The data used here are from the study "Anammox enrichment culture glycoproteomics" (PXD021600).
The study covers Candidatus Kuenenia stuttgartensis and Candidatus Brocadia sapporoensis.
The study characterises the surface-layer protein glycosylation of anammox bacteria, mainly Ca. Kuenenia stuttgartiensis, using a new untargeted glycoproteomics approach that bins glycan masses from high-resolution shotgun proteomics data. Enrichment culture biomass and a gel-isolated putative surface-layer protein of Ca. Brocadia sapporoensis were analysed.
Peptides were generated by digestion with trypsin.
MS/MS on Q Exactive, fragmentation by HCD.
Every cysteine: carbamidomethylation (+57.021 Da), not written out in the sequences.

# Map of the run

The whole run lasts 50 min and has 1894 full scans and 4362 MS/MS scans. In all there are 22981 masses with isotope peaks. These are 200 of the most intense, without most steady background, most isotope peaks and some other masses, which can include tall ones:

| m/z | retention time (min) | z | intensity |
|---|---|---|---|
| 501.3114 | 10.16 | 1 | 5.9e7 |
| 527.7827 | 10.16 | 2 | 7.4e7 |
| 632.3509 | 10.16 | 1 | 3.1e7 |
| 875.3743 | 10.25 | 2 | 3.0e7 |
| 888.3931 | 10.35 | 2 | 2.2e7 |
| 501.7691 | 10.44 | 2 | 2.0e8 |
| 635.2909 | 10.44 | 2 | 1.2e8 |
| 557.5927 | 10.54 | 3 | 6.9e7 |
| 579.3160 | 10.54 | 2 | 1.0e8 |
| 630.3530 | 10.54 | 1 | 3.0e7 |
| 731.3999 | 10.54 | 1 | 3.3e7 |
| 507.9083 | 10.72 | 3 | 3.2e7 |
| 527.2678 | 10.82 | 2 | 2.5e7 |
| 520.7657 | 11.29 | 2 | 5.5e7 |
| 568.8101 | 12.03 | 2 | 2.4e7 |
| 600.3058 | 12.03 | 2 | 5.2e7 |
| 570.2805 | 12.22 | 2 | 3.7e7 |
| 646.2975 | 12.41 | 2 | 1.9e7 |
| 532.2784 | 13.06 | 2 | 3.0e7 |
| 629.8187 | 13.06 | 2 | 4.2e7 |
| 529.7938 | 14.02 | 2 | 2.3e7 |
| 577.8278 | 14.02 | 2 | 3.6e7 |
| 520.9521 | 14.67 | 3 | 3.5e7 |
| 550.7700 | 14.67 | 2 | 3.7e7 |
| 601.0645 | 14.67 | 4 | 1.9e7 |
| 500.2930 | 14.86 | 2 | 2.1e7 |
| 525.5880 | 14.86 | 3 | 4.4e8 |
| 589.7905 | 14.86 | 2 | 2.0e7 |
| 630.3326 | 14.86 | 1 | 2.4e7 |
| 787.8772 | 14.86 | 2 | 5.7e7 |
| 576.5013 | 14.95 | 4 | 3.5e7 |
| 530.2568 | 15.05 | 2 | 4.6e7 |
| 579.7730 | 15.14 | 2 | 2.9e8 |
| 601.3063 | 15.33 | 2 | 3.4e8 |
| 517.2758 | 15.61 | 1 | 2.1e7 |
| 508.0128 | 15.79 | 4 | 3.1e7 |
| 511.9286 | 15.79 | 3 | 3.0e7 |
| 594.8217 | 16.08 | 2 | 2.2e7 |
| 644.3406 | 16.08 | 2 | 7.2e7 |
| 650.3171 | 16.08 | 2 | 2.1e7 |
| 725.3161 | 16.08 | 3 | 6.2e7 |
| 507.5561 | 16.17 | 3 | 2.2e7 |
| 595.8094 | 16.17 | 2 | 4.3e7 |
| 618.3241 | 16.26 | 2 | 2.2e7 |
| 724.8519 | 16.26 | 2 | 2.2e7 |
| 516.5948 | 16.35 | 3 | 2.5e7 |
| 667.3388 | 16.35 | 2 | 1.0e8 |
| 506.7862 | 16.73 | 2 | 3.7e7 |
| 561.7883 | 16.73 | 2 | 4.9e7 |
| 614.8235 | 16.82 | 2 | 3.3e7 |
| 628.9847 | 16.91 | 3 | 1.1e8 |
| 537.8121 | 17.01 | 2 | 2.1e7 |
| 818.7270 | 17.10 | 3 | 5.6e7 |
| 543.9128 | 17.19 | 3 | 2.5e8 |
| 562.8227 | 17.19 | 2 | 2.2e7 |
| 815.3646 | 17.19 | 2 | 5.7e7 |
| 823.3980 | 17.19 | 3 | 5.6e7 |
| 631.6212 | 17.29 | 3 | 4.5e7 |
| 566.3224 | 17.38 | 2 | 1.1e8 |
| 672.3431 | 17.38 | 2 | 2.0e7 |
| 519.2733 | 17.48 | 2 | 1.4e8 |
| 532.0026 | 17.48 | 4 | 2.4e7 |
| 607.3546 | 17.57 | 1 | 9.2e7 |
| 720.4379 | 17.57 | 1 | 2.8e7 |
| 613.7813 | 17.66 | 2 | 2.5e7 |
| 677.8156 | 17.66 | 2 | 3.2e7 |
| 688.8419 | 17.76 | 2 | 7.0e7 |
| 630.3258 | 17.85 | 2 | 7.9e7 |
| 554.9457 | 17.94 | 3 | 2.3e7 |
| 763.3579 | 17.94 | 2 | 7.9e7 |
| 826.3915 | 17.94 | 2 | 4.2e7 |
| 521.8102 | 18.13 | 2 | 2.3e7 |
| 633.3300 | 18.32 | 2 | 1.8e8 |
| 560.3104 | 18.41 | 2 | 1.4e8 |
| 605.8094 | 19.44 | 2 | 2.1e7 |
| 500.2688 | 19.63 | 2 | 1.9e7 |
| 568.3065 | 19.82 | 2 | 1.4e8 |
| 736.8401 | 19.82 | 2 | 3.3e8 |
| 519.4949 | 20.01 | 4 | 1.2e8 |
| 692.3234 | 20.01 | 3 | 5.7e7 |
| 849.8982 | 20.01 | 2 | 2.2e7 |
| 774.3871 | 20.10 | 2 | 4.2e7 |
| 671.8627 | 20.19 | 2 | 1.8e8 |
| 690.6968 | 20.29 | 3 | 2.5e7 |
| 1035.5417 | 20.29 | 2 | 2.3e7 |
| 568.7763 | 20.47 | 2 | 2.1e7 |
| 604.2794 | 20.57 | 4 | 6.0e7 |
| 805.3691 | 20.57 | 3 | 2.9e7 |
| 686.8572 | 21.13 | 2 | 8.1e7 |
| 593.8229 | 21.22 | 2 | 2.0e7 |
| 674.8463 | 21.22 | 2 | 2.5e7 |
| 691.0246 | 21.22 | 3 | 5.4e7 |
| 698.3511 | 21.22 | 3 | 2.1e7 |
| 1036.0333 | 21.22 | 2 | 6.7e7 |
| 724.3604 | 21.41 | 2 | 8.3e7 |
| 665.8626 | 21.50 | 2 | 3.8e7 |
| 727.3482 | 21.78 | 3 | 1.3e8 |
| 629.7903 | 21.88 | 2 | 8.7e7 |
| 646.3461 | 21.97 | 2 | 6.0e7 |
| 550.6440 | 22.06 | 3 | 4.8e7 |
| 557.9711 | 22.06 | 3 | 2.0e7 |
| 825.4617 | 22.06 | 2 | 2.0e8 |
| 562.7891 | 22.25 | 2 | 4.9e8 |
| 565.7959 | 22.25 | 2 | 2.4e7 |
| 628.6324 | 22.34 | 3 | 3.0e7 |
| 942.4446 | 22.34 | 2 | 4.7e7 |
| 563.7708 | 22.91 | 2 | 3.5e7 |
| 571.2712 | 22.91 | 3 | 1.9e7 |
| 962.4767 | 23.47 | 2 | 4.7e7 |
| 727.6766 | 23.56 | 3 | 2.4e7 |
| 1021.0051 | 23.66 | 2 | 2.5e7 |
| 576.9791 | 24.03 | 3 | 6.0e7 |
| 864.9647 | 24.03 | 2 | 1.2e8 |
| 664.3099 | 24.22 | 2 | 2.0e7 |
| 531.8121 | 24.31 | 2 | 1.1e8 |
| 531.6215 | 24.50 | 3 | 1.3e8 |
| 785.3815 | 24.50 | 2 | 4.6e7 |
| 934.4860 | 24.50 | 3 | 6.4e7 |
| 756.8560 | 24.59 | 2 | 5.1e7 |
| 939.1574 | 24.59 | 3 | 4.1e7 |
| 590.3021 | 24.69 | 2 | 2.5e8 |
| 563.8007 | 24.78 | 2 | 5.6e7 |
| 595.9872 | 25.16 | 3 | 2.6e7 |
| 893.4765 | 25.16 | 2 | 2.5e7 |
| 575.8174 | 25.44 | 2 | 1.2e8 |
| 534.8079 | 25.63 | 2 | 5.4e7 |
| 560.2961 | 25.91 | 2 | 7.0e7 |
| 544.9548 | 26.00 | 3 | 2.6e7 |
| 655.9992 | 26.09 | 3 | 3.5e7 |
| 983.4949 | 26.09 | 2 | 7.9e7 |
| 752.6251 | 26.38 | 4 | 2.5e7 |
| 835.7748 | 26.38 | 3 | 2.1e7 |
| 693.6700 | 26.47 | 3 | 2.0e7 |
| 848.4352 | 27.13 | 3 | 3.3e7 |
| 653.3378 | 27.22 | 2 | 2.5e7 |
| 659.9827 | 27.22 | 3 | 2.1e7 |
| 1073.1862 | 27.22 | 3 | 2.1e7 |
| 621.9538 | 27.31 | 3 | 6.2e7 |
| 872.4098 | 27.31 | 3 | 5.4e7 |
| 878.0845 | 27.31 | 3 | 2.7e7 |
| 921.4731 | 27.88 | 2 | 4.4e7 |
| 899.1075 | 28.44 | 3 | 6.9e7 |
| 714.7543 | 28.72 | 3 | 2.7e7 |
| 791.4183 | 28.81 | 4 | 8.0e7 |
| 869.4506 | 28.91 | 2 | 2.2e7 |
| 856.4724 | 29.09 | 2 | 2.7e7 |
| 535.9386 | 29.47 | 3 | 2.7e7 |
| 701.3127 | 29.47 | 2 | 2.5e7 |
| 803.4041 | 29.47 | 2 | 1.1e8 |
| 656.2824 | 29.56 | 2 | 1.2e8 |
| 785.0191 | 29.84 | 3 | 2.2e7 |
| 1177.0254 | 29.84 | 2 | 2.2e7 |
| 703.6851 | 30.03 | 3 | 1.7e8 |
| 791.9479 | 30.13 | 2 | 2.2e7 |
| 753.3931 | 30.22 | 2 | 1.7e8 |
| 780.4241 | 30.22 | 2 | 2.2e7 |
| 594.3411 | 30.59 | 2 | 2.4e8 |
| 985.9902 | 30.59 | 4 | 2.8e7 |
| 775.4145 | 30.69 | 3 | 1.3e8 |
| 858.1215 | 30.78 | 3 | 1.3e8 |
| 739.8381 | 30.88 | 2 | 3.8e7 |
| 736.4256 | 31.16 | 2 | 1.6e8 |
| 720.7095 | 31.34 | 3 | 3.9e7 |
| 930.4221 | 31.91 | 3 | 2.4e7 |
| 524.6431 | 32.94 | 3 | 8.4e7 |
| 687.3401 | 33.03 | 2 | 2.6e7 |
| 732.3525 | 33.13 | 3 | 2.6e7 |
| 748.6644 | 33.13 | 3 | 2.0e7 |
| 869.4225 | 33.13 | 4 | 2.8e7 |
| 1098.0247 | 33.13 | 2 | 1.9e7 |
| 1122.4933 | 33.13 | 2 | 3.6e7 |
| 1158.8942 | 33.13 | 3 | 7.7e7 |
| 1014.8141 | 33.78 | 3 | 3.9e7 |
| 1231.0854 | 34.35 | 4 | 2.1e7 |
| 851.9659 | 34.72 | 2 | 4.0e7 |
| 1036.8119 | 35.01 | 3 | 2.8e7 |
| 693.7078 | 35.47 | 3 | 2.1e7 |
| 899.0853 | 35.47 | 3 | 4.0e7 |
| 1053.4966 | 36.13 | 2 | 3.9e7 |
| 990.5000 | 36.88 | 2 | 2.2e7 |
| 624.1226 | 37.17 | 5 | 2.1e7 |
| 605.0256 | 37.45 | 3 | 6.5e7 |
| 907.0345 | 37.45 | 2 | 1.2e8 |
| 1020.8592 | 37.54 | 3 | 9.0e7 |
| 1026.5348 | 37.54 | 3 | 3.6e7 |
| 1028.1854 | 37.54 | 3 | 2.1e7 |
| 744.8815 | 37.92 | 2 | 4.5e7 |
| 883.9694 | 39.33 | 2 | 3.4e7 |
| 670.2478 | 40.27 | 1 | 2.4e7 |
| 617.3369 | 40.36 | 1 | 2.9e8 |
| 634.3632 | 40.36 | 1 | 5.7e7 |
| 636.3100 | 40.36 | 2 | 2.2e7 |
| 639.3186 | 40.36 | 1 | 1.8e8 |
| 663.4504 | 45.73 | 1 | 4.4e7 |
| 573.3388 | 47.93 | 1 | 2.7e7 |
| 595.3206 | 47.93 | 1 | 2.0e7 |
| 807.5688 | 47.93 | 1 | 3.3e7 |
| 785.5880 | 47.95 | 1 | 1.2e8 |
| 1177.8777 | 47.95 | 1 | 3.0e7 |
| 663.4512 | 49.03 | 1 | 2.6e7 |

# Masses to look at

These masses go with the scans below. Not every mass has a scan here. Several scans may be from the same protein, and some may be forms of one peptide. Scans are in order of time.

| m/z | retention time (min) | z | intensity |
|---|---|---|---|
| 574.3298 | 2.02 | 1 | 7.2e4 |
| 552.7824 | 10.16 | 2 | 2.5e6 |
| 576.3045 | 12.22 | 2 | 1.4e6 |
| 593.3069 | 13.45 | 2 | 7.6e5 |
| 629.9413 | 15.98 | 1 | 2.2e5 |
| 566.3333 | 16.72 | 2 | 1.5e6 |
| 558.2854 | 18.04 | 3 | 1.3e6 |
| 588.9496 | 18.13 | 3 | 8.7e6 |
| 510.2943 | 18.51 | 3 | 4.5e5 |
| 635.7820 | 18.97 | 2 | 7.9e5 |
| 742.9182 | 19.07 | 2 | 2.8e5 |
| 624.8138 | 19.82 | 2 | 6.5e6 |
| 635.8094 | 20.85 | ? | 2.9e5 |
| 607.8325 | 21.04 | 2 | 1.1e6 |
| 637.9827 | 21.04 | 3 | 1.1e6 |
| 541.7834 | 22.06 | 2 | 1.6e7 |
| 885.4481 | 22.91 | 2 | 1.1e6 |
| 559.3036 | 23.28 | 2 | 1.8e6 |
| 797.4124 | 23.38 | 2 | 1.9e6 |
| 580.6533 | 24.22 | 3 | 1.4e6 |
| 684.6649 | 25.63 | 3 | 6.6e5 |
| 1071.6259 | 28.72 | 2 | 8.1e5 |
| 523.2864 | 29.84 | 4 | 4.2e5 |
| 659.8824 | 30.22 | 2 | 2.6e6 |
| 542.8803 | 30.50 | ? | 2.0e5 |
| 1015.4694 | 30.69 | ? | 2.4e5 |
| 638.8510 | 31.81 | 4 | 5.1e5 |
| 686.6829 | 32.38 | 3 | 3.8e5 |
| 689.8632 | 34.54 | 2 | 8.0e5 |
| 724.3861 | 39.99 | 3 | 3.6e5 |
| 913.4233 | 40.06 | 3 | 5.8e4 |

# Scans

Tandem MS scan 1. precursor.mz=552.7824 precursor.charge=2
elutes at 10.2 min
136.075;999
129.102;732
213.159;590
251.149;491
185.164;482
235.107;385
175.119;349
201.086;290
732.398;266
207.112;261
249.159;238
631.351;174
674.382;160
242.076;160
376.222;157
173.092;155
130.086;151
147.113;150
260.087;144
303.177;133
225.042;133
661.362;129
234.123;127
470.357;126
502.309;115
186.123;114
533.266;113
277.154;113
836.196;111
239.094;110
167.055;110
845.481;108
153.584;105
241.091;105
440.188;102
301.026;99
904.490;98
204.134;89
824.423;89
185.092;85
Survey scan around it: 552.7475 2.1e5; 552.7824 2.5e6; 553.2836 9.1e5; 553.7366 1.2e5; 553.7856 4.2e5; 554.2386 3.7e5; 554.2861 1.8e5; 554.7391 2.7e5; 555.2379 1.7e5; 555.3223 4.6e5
Assigned peaks:
129.10,y1-H2O
130.09,y1-NH3
147.11,y1
173.09,a2
186.12,y2-H2O
201.09,b2
204.13,y2
674.38,y6
904.49,y8
Peptide call: AEMVKDVQGK 90%
From: ATP-dependent protease ATPase subunit HslU (hslU, Q1PX11, Kuenenia stuttgartiensis)

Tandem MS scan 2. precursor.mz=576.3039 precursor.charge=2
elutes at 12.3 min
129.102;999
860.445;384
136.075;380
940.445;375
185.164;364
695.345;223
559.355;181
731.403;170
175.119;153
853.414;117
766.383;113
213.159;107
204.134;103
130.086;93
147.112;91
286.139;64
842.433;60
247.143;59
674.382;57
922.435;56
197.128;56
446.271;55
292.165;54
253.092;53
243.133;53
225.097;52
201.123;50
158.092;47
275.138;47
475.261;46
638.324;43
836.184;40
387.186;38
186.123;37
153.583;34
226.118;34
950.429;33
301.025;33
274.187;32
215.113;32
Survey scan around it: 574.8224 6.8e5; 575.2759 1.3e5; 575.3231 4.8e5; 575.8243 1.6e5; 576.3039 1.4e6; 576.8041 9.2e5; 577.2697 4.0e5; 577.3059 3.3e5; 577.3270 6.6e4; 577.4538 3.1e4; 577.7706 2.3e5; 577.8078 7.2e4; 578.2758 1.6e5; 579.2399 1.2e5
Assigned peaks:
136.08,imm(Y)
158.09,y1-NH3
175.12,y1
215.11,y2-NH3
275.14,b2-NH3
286.14,int GDI
292.17,b2
446.27,y4
559.36,y5
674.38,y6
731.40,y7
842.43,y8-H2O
860.45,y8
Peptide call: YKEGDIITGR 99%
From: 30S ribosomal protein S1 (rpsA, Q1PZV8, Kuenenia stuttgartiensis)

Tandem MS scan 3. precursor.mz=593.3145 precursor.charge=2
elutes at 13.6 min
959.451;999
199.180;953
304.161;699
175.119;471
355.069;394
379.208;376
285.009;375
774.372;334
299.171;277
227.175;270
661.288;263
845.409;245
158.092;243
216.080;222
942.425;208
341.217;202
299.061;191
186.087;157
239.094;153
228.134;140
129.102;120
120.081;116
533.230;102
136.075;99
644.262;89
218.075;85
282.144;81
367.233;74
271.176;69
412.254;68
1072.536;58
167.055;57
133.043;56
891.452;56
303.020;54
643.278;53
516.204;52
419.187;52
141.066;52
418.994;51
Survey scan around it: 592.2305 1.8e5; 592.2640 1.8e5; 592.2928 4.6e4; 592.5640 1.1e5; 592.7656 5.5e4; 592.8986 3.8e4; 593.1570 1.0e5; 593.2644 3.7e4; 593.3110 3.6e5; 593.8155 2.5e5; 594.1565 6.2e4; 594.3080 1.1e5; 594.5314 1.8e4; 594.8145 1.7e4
Assigned peaks:
158.09,y1-NH3
175.12,y1
186.09,int NA
199.18,a2
227.18,b2
228.13,int IN
299.17,int INA
304.16,y2
341.22,b3
412.25,b4
419.19,y3
516.20,y4-NH3
533.23,y4
643.28,y5-H2O
644.26,y5-NH3
661.29,y5
774.37,y6
845.41,y7
942.43,y8-NH3
959.45,y8
1072.54,y9
Peptide call: IINALQNDER 99%
From: cysteine desulfurase (csdB, Q1Q0I8, Kuenenia stuttgartiensis)

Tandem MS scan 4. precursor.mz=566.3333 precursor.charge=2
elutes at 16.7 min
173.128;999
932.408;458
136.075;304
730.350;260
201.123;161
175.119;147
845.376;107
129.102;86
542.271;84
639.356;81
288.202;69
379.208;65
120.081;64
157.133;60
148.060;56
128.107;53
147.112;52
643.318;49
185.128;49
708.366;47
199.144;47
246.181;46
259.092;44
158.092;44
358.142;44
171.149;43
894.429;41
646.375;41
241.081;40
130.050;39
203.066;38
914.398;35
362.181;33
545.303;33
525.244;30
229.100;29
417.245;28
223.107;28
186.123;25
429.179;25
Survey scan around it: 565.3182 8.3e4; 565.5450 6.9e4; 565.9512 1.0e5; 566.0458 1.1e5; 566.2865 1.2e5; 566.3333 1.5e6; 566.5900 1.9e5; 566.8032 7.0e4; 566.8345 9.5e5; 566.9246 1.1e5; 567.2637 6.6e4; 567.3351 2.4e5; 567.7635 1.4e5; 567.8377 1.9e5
Assigned peaks:
129.10,y1-H2O
147.11,y1
157.13,a2
185.13,b2
246.18,y2
646.38,y6
Peptide call: LASTIAITDVK 90%
From: Similar to catabolite gene activator (CAMP receptor protein, cAMP-regulatory protein) (crp, Q1PVG3, Kuenenia stuttgartiensis)

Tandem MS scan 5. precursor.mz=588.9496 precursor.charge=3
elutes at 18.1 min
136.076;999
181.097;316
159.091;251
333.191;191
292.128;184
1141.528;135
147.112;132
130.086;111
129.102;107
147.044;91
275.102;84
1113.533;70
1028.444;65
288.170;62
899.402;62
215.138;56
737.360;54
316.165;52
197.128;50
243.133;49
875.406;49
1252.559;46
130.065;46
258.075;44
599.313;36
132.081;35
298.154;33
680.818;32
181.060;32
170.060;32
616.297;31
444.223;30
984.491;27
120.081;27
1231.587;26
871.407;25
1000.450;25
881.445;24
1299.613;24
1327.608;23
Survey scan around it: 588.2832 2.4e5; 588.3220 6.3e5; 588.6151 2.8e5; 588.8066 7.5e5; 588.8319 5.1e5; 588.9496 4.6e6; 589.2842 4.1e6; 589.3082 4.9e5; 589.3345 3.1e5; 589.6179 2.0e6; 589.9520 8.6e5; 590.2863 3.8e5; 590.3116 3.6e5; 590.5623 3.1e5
Assigned peaks:
129.10,y1-H2O
130.09,y1-NH3
136.08,imm(Y)
147.11,y1
159.09,imm(W)
215.14,int LE-CO
243.13,int LE
275.10,b2-NH3
292.13,b2
316.17,y2-NH3
333.19,y2
444.22,y3-H2O
616.30,y10^2+
680.82,y11^2+
737.36,y12^2+
875.41,y7
1231.59,y10
Peptide call: YQLEAERPGQMEWK 90%
From: DUF2249 domain-containing protein (KsCSTR_40840, Q1Q7J2, Kuenenia stuttgartiensis)

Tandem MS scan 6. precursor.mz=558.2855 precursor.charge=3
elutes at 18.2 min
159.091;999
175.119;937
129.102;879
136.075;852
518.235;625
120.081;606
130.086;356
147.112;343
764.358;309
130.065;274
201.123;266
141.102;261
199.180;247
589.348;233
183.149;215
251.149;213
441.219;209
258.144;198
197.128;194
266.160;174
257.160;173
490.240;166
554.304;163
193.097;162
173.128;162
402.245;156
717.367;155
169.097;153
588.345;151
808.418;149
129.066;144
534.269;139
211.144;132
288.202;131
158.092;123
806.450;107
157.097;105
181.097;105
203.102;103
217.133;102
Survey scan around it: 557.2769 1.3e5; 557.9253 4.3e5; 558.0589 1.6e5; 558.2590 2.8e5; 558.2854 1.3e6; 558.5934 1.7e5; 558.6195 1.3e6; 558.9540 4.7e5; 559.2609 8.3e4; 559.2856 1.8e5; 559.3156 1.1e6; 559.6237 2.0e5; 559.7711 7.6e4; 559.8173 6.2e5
Assigned peaks:
120.08,imm(F)
136.08,imm(Y)
141.10,a2
158.09,y1-NH3
169.10,b2
175.12,y1
441.22,y3
554.30,y4
717.37,y5
Peptide call: APFGPTGTGGLYIHER 90%
From: cysteine desulfurase (csdB, Q1Q0I8, Kuenenia stuttgartiensis)

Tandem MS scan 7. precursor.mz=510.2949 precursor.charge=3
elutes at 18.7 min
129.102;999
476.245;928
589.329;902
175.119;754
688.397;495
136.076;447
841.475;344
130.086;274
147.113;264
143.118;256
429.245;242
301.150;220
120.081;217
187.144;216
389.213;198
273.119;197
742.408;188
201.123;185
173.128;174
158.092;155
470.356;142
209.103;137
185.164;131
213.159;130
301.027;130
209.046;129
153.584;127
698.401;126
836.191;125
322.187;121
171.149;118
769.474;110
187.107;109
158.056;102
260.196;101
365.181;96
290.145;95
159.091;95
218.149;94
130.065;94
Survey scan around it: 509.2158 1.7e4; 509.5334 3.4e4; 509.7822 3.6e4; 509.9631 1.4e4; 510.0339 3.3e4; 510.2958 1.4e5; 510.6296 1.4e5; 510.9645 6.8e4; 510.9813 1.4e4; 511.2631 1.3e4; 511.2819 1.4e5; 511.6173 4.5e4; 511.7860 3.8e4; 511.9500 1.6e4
Assigned peaks:
158.09,y1-NH3
173.13,int LS-CO
175.12,y1
185.16,int VL-CO
187.11,int SV
201.12,int LS
213.16,int VL
273.12,y2-NH3
290.15,y2
301.15,b3
389.21,y3
429.25,b4
476.25,y4
589.33,y5
688.40,y6
742.41,b7
841.48,b8
Peptide call: KGDKIEAVVLSVDR 99%
From: 30S ribosomal protein S1 (rpsA, Q1PZV8, Kuenenia stuttgartiensis)

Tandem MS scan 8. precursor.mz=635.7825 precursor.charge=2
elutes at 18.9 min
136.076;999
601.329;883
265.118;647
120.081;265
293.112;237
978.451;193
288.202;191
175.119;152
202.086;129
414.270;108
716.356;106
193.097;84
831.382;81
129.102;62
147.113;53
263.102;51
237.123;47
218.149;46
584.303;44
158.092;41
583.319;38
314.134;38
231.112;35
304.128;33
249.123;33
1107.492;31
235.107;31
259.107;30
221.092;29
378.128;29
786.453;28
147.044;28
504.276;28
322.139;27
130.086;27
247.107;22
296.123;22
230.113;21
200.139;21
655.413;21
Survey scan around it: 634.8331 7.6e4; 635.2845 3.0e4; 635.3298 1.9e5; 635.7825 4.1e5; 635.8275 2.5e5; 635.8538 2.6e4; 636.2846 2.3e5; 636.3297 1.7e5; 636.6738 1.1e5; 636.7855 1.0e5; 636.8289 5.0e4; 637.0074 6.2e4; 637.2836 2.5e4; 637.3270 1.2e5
Assigned peaks:
120.08,imm(F)
136.08,imm(Y)
158.09,y1-NH3
175.12,y1
235.11,int FD-CO
263.10,int FD
265.12,a2
288.20,y2
293.11,b2
296.12,int PSE-H2O
314.13,int PSE
378.13,int FDD
504.28,y4
583.32,y5-H2O
584.30,y5-NH3
601.33,y5
716.36,y6
831.38,y7
978.45,y8
1107.49,y9
Peptide call: YEFDDPSEIR 99%
From: 30S ribosomal protein S1 (rpsA, Q1PZV8, Kuenenia stuttgartiensis)

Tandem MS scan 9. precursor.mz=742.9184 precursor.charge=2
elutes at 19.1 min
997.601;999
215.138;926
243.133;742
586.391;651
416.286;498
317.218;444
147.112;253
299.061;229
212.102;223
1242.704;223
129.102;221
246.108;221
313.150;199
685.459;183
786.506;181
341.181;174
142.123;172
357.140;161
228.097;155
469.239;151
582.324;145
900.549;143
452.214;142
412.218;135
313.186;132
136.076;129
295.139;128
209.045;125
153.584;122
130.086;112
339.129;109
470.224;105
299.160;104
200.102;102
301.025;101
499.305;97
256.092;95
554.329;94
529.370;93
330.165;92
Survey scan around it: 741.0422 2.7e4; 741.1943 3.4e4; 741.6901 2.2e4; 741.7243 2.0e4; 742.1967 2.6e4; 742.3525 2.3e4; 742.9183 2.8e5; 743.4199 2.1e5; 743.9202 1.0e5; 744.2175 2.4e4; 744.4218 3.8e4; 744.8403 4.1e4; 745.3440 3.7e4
Assigned peaks:
129.10,y1-H2O
130.09,y1-NH3
147.11,y1
212.10,int PN
215.14,a2
228.10,int SGT-H2O
243.13,b2
246.11,int SGT
295.14,int TPN-H2O
313.15,int TPN
317.22,y3
330.17,b3
412.22,int PNTV
416.29,y4
469.24,int PNTVG
470.22,b5-H2O
499.31,y10^2+
529.37,y5
582.32,int PNTVGI
586.39,y6
685.46,y7
786.51,y8
900.55,y9
997.60,y10
1242.70,y13
Peptide call: LESGTPNTVGIVGLK 99%
From: cysteine desulfurase (csdB, Q1Q0I8, Kuenenia stuttgartiensis)

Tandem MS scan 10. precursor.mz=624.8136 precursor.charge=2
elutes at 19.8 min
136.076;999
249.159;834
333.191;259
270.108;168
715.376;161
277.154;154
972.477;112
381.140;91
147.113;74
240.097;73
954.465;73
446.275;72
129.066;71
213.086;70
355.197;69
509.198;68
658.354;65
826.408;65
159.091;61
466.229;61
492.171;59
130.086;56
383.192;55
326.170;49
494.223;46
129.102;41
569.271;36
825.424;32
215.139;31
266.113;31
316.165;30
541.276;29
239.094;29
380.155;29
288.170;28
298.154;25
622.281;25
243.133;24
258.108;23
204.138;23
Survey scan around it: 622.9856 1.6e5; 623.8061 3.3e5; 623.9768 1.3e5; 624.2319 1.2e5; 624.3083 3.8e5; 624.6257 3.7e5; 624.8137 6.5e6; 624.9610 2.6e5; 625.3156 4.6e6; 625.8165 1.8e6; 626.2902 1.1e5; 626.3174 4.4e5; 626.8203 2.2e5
Assigned peaks:
129.10,y1-H2O
130.09,y1-NH3
136.08,imm(Y)
147.11,y1
159.09,imm(W)
213.09,int PD
215.14,int IE-CO
240.10,int EQ-H2O
243.13,int IE
249.16,a2
258.11,int EQ
270.11,int GPD
277.15,b2
316.17,y2-NH3
326.17,int PDI
333.19,y2
383.19,int GPDI
446.28,y3
658.35,y5
715.38,y6
825.42,y7-H2O
826.41,y7-NH3
954.47,y8-H2O
972.48,y8
Peptide call: YIEQGPDIWK 99%
From: DUF2249 domain-containing protein (KsCSTR_40840, Q1Q7J2, Kuenenia stuttgartiensis)

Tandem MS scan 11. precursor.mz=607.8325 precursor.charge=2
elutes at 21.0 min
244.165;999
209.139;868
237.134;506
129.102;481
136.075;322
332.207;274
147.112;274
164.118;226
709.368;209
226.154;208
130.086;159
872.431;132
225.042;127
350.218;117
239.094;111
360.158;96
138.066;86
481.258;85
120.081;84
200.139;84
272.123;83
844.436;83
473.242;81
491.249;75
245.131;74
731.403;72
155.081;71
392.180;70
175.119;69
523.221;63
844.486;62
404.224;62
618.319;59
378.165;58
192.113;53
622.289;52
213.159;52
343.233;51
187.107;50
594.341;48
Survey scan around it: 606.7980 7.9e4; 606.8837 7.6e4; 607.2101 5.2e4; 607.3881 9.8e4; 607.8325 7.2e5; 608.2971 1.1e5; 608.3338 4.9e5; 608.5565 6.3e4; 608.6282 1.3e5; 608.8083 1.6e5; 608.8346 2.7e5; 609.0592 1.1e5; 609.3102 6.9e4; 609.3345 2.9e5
Assigned peaks:
129.10,y1-H2O
130.09,y1-NH3
136.08,imm(Y)
147.11,y1
209.14,a2
213.16,int VL
226.15,y2-H2O
237.13,b2
244.17,y2
245.13,int LM
332.21,b3-H2O
343.23,y3
350.22,b3
360.16,int MLD
378.17,int DYV
392.18,int LDY
473.24,int LMLD
481.26,b4
491.25,int LDYV
523.22,int MLDY
594.34,b5
709.37,b6
844.44,a7
872.43,b7
Peptide call: HVLMLDYVPK 99%
From: Heme-binding protein (KsCSTR_37790, Q1Q647, Kuenenia stuttgartiensis)

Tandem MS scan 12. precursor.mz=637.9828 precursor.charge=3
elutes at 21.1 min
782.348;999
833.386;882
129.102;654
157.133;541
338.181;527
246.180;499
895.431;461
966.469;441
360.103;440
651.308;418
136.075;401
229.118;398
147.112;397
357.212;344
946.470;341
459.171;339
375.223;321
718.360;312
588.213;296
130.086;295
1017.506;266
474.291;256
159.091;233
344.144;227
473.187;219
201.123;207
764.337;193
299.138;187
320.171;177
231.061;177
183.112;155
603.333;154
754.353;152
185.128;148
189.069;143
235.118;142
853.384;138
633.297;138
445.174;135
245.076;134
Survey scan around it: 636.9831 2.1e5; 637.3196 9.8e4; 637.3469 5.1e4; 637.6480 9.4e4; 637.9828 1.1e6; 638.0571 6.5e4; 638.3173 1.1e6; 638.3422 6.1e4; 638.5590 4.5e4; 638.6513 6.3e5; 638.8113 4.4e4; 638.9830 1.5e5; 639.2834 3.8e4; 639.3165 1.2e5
Assigned peaks:
129.10,y1-H2O
130.09,y1-NH3
147.11,y1
157.13,int LA-CO
183.11,b2-H2O
185.13,int LA
201.12,b2
229.12,int ID
231.06,int DD
235.12,int HP
245.08,int DE
246.18,y2
320.17,b3-H2O
338.18,b3
344.14,int IDD
357.21,y3-H2O
360.10,int DDE
375.22,y3
445.17,int PSEM
459.17,int DDEV
473.19,int IDDE
474.29,y4
603.33,y5
633.30,b6-H2O
651.31,b6
718.36,y6
754.35,a7
764.34,b7-H2O
782.35,b7
833.39,y7
895.43,b8
946.47,y8
966.47,b9
1017.51,y9
Peptide call: ISHPSEMLAIDDEVEVK 99%
From: 30S ribosomal protein S1 (rpsA, Q1PZV8, Kuenenia stuttgartiensis)

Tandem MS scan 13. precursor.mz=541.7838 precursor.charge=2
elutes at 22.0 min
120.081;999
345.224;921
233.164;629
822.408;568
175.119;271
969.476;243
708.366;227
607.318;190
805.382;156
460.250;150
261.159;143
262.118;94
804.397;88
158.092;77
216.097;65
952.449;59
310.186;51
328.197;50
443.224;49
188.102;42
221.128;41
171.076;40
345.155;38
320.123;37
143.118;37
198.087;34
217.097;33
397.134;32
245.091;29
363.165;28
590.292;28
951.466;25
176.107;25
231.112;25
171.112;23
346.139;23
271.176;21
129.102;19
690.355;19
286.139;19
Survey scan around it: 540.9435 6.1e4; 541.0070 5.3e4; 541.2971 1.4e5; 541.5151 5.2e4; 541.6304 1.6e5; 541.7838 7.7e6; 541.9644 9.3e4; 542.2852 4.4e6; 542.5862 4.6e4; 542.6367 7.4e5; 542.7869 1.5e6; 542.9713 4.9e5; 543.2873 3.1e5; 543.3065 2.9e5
Assigned peaks:
120.08,imm(F)
143.12,int GL-CO
158.09,y1-NH3
171.11,int GL
175.12,y1
188.10,int NT-CO
198.09,int NT-H2O
216.10,int NT
233.16,a2
261.16,b2
262.12,int FN
271.18,y2-NH3
286.14,int DGL
320.12,int FDG
328.20,y3-NH3
345.16,int FNT-H2O
345.22,y3
363.17,int FNT
443.22,y4-NH3
460.25,y4
590.29,y5-NH3
607.32,y5
690.36,y6-H2O
708.37,y6
804.40,y7-H2O
805.38,y7-NH3
822.41,y7
951.47,y8-H2O
952.45,y8-NH3
969.48,y8
Peptide call: IFNTFDGLR 99%
From: DUF2249 domain-containing protein (KsCSTR_40840, Q1Q7J2, Kuenenia stuttgartiensis)

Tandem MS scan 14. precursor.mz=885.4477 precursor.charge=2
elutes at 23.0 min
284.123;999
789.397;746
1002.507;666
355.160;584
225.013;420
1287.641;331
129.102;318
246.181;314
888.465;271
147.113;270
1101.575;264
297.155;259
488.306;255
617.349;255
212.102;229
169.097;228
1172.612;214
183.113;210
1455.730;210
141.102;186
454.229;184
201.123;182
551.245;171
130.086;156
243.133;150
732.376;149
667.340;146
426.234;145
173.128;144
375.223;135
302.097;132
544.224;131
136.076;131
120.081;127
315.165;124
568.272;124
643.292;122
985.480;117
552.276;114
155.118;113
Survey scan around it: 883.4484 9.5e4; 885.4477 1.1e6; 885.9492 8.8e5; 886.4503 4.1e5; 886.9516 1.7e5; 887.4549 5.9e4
Assigned peaks:
129.10,y1-H2O
130.09,y1-NH3
141.10,int PA-CO
147.11,y1
169.10,int PA
173.13,a2
183.11,b2-H2O
201.12,b2
212.10,int NP
243.13,int EL
246.18,y2
284.12,int PAD
297.16,b3-H2O
302.10,int GDE
315.17,b3
355.16,int PADA
375.22,y3
454.23,int PADAV
488.31,y4
568.27,int PADAVN
617.35,y5
732.38,y6
789.40,y7
888.47,y8
985.48,y9-NH3
1002.51,y9
1101.58,y10
1172.61,y11
1287.64,y12
1455.73,y14
Peptide call: ISNPADAVNVGDELEVK 99%
From: 30S ribosomal protein S1 (rpsA, Q1PZV8, Kuenenia stuttgartiensis)

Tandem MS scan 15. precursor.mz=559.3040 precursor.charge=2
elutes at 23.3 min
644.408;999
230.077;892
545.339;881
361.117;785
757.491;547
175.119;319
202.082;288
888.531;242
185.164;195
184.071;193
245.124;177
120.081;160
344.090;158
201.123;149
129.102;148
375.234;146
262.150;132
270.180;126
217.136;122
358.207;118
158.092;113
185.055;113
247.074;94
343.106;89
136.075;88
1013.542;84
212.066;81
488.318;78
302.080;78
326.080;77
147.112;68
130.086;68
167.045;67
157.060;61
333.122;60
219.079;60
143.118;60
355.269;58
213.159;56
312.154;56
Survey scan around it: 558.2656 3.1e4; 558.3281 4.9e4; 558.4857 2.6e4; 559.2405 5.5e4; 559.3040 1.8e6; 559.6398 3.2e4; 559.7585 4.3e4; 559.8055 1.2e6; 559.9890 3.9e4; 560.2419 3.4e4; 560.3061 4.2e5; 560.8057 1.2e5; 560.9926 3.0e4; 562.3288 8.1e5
Assigned peaks:
158.09,y1-NH3
175.12,y1
185.16,int LV-CO
201.12,int IS
202.08,a2
212.07,b2-H2O
213.16,int LV
219.08,int DM-CO
230.08,b2
245.12,y2-NH3
247.07,int DM
262.15,y2
270.18,int LVG
333.12,a3
343.11,b3-H2O
344.09,b3-NH3
358.21,y3-NH3
361.12,b3
375.23,y3
488.32,y4
545.34,y5
644.41,y6
757.49,y7
888.53,y8
Peptide call: NDMLVGIISR 99%
From: CBS domain-containing protein (kustc1028, Q1PX27, Kuenenia stuttgartiensis)

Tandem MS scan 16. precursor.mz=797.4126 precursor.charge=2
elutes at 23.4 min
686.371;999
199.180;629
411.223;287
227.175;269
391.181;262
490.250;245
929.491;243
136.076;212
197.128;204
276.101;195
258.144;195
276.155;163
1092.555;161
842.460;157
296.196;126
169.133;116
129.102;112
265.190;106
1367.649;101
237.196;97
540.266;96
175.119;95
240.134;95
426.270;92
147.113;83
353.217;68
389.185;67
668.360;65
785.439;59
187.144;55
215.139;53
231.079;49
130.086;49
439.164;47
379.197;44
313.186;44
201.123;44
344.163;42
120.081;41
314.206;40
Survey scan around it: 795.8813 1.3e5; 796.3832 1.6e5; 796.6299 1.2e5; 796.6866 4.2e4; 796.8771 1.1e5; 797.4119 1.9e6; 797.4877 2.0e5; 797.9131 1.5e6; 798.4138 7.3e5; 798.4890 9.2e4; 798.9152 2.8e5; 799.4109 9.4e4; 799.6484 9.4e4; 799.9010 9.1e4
Assigned peaks:
129.10,y1-H2O
130.09,y1-NH3
136.08,imm(Y)
147.11,y1
169.13,int VP-CO
197.13,int VP
199.18,a2
201.12,int LS
227.18,b2
258.14,y2-H2O
276.10,int SGM
276.16,y2
296.20,b3-H2O
314.21,b3
353.22,b4-H2O
389.19,int LSGM
391.18,y3
411.22,int PVVD
439.16,int SGMY
490.25,y4
540.27,int PVVDE
668.36,y6-H2O
686.37,y6
785.44,y7
842.46,y8
929.49,y9
1092.56,y10
1367.65,y13
Peptide call: LLSGMYSGVPVVDEK 99%
From: CBS domain-containing protein (kustc1028, Q1PX27, Kuenenia stuttgartiensis)

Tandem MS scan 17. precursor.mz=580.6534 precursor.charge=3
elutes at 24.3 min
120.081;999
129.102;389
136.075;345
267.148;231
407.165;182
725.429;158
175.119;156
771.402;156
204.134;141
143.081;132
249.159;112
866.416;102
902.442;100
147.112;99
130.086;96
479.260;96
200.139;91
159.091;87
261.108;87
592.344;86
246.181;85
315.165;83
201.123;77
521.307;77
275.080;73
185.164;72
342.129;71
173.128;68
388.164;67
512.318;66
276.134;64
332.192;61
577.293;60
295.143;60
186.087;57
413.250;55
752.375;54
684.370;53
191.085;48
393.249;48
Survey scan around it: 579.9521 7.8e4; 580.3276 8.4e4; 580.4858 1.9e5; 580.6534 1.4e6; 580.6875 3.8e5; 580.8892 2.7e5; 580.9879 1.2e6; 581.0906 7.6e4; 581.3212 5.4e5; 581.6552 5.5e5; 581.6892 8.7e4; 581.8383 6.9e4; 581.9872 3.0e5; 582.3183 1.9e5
Assigned peaks:
120.08,imm(F)
129.10,y1-H2O
130.09,y1-NH3
136.08,imm(Y)
147.11,y1
186.09,int GQ
246.18,y2
276.13,int GAF
393.25,y3
413.25,b4
512.32,b5
521.31,y5
684.37,y6
725.43,b7
771.40,y7
902.44,y8
Peptide call: VKGQVVNIMSYGAFVK 99%
From: 30S ribosomal protein S1 (rpsA, Q1PZV8, Kuenenia stuttgartiensis)

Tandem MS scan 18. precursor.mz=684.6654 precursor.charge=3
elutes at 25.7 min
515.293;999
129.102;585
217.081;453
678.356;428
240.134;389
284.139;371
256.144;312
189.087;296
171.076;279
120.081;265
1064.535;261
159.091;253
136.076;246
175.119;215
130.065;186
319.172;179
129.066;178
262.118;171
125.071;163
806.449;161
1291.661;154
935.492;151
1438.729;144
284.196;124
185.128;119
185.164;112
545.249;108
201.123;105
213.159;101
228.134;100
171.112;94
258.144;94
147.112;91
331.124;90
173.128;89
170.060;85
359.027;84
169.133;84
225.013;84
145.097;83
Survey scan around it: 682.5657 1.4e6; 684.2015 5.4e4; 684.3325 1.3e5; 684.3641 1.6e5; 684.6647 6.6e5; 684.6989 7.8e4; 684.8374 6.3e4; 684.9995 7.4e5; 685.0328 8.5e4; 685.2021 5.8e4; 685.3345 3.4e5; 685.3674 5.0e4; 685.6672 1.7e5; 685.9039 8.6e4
Assigned peaks:
120.08,imm(F)
136.08,imm(Y)
159.09,imm(W)
175.12,y1
189.09,a2
217.08,b2
228.13,int NI
240.13,int EK-H2O
256.14,int PW-CO
258.14,int EK
262.12,int FN
284.14,int PW
319.17,y3
331.12,b3
515.29,y5
545.25,int NPWF
678.36,y6
806.45,y7
935.49,y8
1064.54,y9
1291.66,y11
1438.73,y12
Peptide call: TDNPWFNIEEKYPVGSR 99%
From: 30S ribosomal protein S1 (rpsA, Q1PZV8, Kuenenia stuttgartiensis)

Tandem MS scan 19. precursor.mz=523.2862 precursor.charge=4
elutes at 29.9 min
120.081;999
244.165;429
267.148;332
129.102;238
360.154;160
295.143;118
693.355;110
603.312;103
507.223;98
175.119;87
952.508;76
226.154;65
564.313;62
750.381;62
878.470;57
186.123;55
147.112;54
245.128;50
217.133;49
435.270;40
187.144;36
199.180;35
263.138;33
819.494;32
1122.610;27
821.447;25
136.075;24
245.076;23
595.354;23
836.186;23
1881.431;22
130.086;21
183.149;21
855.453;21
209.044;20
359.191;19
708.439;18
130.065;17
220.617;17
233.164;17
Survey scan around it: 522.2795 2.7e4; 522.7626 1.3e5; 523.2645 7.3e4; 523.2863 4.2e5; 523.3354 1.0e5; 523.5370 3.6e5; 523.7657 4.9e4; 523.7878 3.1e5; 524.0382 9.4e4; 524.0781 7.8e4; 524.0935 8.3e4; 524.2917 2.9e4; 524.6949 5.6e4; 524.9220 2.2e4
Assigned peaks:
120.08,imm(F)
175.12,y1
217.13,a2
245.13,b2
435.27,y3
564.31,y4
595.35,int PIRVE
693.36,y5
708.44,int PIRVEL
821.45,y6
878.47,y7
Peptide call: FPIRVELEDLGKEEFLR 90%
From: ATP-dependent protease ATPase subunit HslU (hslU, Q1PX11, Kuenenia stuttgartiensis)

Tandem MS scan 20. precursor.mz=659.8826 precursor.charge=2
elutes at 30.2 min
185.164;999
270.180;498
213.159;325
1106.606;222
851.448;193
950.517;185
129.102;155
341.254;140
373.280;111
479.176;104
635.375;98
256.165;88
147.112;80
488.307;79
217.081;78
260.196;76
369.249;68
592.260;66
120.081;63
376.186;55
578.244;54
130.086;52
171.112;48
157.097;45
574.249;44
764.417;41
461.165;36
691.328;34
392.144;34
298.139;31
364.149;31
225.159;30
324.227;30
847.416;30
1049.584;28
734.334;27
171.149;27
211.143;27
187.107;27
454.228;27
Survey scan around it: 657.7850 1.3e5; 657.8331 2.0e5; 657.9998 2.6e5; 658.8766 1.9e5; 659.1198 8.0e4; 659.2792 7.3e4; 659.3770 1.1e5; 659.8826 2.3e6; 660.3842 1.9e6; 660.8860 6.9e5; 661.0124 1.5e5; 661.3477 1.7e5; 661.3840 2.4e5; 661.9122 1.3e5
Assigned peaks:
120.08,imm(F)
129.10,y1-H2O
130.09,y1-NH3
147.11,y1
157.10,int GV
171.11,int IG
185.16,a2
187.11,int VS
213.16,b2
217.08,int SE
256.17,int GVV
260.20,y2
270.18,b3
341.25,a4
364.15,int SEF
369.25,b4
373.28,y3
376.19,int FDL
392.14,int EFD
479.18,int SEFD
488.31,y4
635.38,y5
764.42,y6
851.45,y7
950.52,y8
1049.58,y9
1106.61,y10
Peptide call: VIGVVSEFDLLK 99%
From: CBS domain-containing protein (kustc1028, Q1PX27, Kuenenia stuttgartiensis)

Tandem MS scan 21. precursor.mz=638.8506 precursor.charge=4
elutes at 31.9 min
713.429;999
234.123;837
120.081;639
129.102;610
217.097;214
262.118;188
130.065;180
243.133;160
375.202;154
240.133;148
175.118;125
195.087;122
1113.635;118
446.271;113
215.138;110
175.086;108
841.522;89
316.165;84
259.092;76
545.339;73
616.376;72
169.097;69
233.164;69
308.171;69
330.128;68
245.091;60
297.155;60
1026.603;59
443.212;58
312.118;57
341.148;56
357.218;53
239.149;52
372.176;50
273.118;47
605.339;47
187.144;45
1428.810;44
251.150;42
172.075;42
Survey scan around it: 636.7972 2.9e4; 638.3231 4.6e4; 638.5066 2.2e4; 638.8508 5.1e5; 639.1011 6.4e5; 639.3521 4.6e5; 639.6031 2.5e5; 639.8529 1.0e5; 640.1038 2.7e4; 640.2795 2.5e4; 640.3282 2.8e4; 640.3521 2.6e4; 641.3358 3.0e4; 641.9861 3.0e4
Assigned peaks:
120.08,imm(F)
169.10,int PA
175.12,y1
187.14,int LT-CO
195.09,int GH
215.14,int LT
234.12,a2
243.13,int LE
245.09,b2-NH3
251.15,int HL
259.09,int EE
262.12,b2
273.12,int SGQ
308.17,int IGH
312.12,int EEA-H2O
330.13,int EEA
357.22,y7^2+
372.18,int LEE
375.20,b3
443.21,int LEEA
446.27,y4
545.34,y5
616.38,y6
713.43,y7
841.52,y8
1026.60,y10
1113.64,y11
1428.81,y14
Peptide call: NFLEEAIGHLTTISGQKPAVTVAR 90%
From: Large ribosomal subunit protein uL5 (rplE, Q1Q145, Kuenenia stuttgartiensis)

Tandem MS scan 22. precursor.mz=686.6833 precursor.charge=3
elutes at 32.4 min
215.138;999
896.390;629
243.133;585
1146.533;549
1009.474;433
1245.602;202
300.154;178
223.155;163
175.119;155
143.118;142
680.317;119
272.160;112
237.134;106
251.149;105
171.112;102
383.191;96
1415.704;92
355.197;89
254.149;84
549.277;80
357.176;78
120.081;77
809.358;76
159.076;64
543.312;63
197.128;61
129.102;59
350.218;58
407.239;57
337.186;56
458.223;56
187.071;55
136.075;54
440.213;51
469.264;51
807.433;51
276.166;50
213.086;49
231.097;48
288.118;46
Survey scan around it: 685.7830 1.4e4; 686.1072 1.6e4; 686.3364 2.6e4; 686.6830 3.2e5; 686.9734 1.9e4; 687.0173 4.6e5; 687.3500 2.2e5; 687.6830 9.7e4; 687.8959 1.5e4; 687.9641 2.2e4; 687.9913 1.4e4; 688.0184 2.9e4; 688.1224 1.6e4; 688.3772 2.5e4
Assigned peaks:
143.12,int GI-CO
159.08,int TG
171.11,int GI
175.12,y1
187.07,int EG
213.09,int ET-H2O
215.14,a2
223.16,int HI-CO
231.10,int ET
237.13,int VH
243.13,b2
251.15,int HI
254.15,int TGI-H2O
272.16,int TGI
276.17,y2
288.12,int ETG
300.15,int GIE
350.22,int LVH
357.18,int GIEG
383.19,b4-H2O
407.24,int GLVH
549.28,y4
680.32,y5
809.36,y6
896.39,y7
1009.47,y8
1146.53,y9
1245.60,y10
1415.70,y12
Peptide call: LETGIEGLVHISEMSWTR 98%
From: 30S ribosomal protein S1 (rpsA, Q1PZV8, Kuenenia stuttgartiensis)

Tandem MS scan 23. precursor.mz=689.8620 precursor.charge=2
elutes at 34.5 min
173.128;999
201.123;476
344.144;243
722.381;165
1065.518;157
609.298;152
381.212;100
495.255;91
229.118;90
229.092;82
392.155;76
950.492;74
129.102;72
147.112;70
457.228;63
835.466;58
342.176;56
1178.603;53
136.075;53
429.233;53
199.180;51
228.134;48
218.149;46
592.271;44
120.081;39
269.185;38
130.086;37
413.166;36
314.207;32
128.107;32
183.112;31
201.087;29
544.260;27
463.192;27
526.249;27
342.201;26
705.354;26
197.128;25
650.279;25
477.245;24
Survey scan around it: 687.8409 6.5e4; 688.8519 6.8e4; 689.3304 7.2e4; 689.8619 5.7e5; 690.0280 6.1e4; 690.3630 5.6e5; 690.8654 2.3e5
Assigned peaks:
129.10,y1-H2O
130.09,y1-NH3
136.08,imm(Y)
147.11,y1
173.13,a2
183.11,b2-H2O
201.12,b2
218.15,y2
228.13,int IN
229.09,int NN
229.12,int ID
314.21,b3
342.18,int INN
342.20,int LID
344.14,int IDD
381.21,y3
392.16,int NNY
429.23,b4
457.23,int LIDD
463.19,int NNYA
477.25,y4-H2O
495.26,y4
526.25,b5-H2O
544.26,b5
592.27,y5-NH3
609.30,y5
705.35,y6-NH3
722.38,y6
835.47,y7
950.49,y8
1065.52,y9
1178.60,y10
Peptide call: SLIDDIINNYAK 99%
From: Similar to catabolite gene activator (CAMP receptor protein, cAMP-regulatory protein) (crp, Q1PVG3, Kuenenia stuttgartiensis)

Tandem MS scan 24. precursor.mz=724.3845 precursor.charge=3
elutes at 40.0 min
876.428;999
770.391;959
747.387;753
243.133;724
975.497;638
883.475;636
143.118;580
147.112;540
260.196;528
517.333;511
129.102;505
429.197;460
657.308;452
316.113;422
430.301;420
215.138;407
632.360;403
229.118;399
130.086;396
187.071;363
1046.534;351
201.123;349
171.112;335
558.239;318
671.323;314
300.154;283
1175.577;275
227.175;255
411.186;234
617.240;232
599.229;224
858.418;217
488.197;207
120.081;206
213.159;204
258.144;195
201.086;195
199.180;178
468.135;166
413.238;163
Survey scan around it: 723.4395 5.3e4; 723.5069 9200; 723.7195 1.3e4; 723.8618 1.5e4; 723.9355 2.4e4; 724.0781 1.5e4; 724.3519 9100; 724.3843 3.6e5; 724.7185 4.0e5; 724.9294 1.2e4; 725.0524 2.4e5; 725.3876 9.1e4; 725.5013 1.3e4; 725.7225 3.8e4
Assigned peaks:
129.10,y1-H2O
130.09,y1-NH3
143.12,a2
147.11,y1
171.11,b2
187.07,int GE
199.18,int LL-CO
201.09,int EA
201.12,int EV-CO
213.16,int VL
215.14,int EI-CO
227.18,int LL
229.12,int EV
243.13,int EI
258.14,int SGL
260.20,y2
300.15,b3
316.11,int GEE
411.19,b4-H2O
413.24,int LEAV
429.20,b4
430.30,y4
517.33,y5
632.36,y6
671.32,b6
747.39,y7
770.39,b7
858.42,y8-H2O
876.43,y8
883.48,b8
975.50,y9
1046.53,y10
1175.58,y11
Peptide call: IGEEIEVLLEAVEDDSGLIK 99%
From: 30S ribosomal protein S1 (rpsA, Q1PZV8, Kuenenia stuttgartiensis)

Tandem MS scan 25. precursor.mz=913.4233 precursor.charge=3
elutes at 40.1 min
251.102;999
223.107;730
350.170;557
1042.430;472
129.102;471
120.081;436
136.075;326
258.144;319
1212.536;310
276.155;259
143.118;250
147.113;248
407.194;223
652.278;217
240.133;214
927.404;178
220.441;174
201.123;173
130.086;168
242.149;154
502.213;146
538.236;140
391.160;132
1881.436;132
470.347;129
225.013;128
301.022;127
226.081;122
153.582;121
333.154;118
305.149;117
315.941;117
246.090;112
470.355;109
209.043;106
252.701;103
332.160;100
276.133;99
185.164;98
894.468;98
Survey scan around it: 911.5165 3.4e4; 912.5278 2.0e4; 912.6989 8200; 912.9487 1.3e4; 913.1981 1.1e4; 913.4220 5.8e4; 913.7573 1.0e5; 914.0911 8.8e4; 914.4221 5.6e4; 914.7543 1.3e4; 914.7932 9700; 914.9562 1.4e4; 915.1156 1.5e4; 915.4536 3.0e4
Assigned peaks:
120.08,imm(F)
129.10,y1-H2O
130.09,y1-NH3
136.08,imm(Y)
147.11,y1
201.12,int VT
223.11,a2
242.15,int LQ
246.09,int NM
251.10,b2
258.14,y2-H2O
276.13,int FQ
276.16,y2
332.16,b3-H2O
333.15,int QGF
350.17,b3
391.16,int DFQ
407.19,y3
538.24,y4
652.28,y5
894.47,b8
927.40,y7
1042.43,y8
1212.54,y10
Peptide call: SYVLQGFVTGVEDMGIDFQNMMEK 90%
From: ATP-dependent protease ATPase subunit HslU (hslU, Q1PX11, Kuenenia stuttgartiensis)

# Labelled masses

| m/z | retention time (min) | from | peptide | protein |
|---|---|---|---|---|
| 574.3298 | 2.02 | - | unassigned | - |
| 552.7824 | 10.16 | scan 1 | AEMVKDVQGK | hslU |
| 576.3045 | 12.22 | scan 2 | YKEGDIITGR | rpsA |
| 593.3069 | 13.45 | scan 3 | IINALQNDER | csdB |
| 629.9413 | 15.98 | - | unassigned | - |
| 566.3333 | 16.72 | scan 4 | LASTIAITDVK | crp |
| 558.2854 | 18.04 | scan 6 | APFGPTGTGGLYIHER | csdB |
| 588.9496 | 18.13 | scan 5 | YQLEAERPGQMEWK | DUF2249 domain-containing protein (Q1Q7J2) |
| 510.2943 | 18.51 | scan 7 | KGDKIEAVVLSVDR | rpsA |
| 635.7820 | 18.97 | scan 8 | YEFDDPSEIR | rpsA |
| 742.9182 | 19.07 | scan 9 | LESGTPNTVGIVGLK | csdB |
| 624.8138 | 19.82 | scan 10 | YIEQGPDIWK | DUF2249 domain-containing protein (Q1Q7J2) |
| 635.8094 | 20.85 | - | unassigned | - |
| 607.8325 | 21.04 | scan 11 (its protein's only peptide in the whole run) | HVLMLDYVPK | Heme-binding protein (Q1Q647) (rests on one peptide) |
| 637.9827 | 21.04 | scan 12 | ISHPSEMLAIDDEVEVK | rpsA |
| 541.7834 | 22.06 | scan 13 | IFNTFDGLR | DUF2249 domain-containing protein (Q1Q7J2) |
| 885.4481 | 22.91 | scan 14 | ISNPADAVNVGDELEVK | rpsA |
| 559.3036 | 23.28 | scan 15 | NDMLVGIISR | CBS domain-containing protein (Q1PX27) |
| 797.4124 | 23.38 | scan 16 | LLSGMYSGVPVVDEK | CBS domain-containing protein (Q1PX27) |
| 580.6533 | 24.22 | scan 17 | VKGQVVNIMSYGAFVK | rpsA |
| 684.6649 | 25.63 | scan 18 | TDNPWFNIEEKYPVGSR | rpsA |
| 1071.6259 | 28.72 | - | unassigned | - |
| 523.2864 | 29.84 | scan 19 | FPIRVELEDLGKEEFLR | hslU |
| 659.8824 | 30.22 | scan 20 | VIGVVSEFDLLK | CBS domain-containing protein (Q1PX27) |
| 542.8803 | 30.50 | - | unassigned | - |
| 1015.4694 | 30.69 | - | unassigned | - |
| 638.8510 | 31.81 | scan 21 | NFLEEAIGHLTTISGQKPAVTVAR | rplE |
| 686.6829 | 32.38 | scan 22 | LETGIEGLVHISEMSWTR | rpsA |
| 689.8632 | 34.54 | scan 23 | SLIDDIINNYAK | crp |
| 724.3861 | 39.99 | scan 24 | IGEEIEVLLEAVEDDSGLIK | rpsA |
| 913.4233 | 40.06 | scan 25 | SYVLQGFVTGVEDMGIDFQNMMEK | hslU |

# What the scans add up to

- Scans 1, 19 and 25: 3 peptides of ATP-dependent protease ATPase subunit HslU (hslU, Q1PX11, Kuenenia stuttgartiensis). These scans cover residues 115-124, 189-212 and 333-349 of its 451 residues.
- Scans 2, 7, 8, 12, 14, 17, 18, 22 and 24: 9 peptides of 30S ribosomal protein S1 (rpsA, Q1PZV8, Kuenenia stuttgartiensis). These scans cover residues 82-111, 130-139, 255-271, 290-340, 438-451 and 516-532 of its 584 residues.
- Scans 3, 6 and 9: 3 peptides of cysteine desulfurase (csdB, Q1Q0I8, Kuenenia stuttgartiensis). These scans cover residues 201-216, 244-258 and 283-292 of its 383 residues.
- Scans 4 and 23: 2 peptides of Similar to catabolite gene activator (CAMP receptor protein, cAMP-regulatory protein) (crp, Q1PVG3, Kuenenia stuttgartiensis). These scans cover residues 64-74 and 152-163 of its 182 residues.
- Scans 5, 10 and 13: 3 peptides of DUF2249 domain-containing protein (KsCSTR_40840, Q1Q7J2, Kuenenia stuttgartiensis). These scans cover residues 23-31 and 49-72 of its 78 residues.
- Scans 15, 16 and 20: 3 peptides of CBS domain-containing protein (kustc1028, Q1PX27, Kuenenia stuttgartiensis). These scans cover residues 67-81, 84-95 and 145-154 of its 172 residues.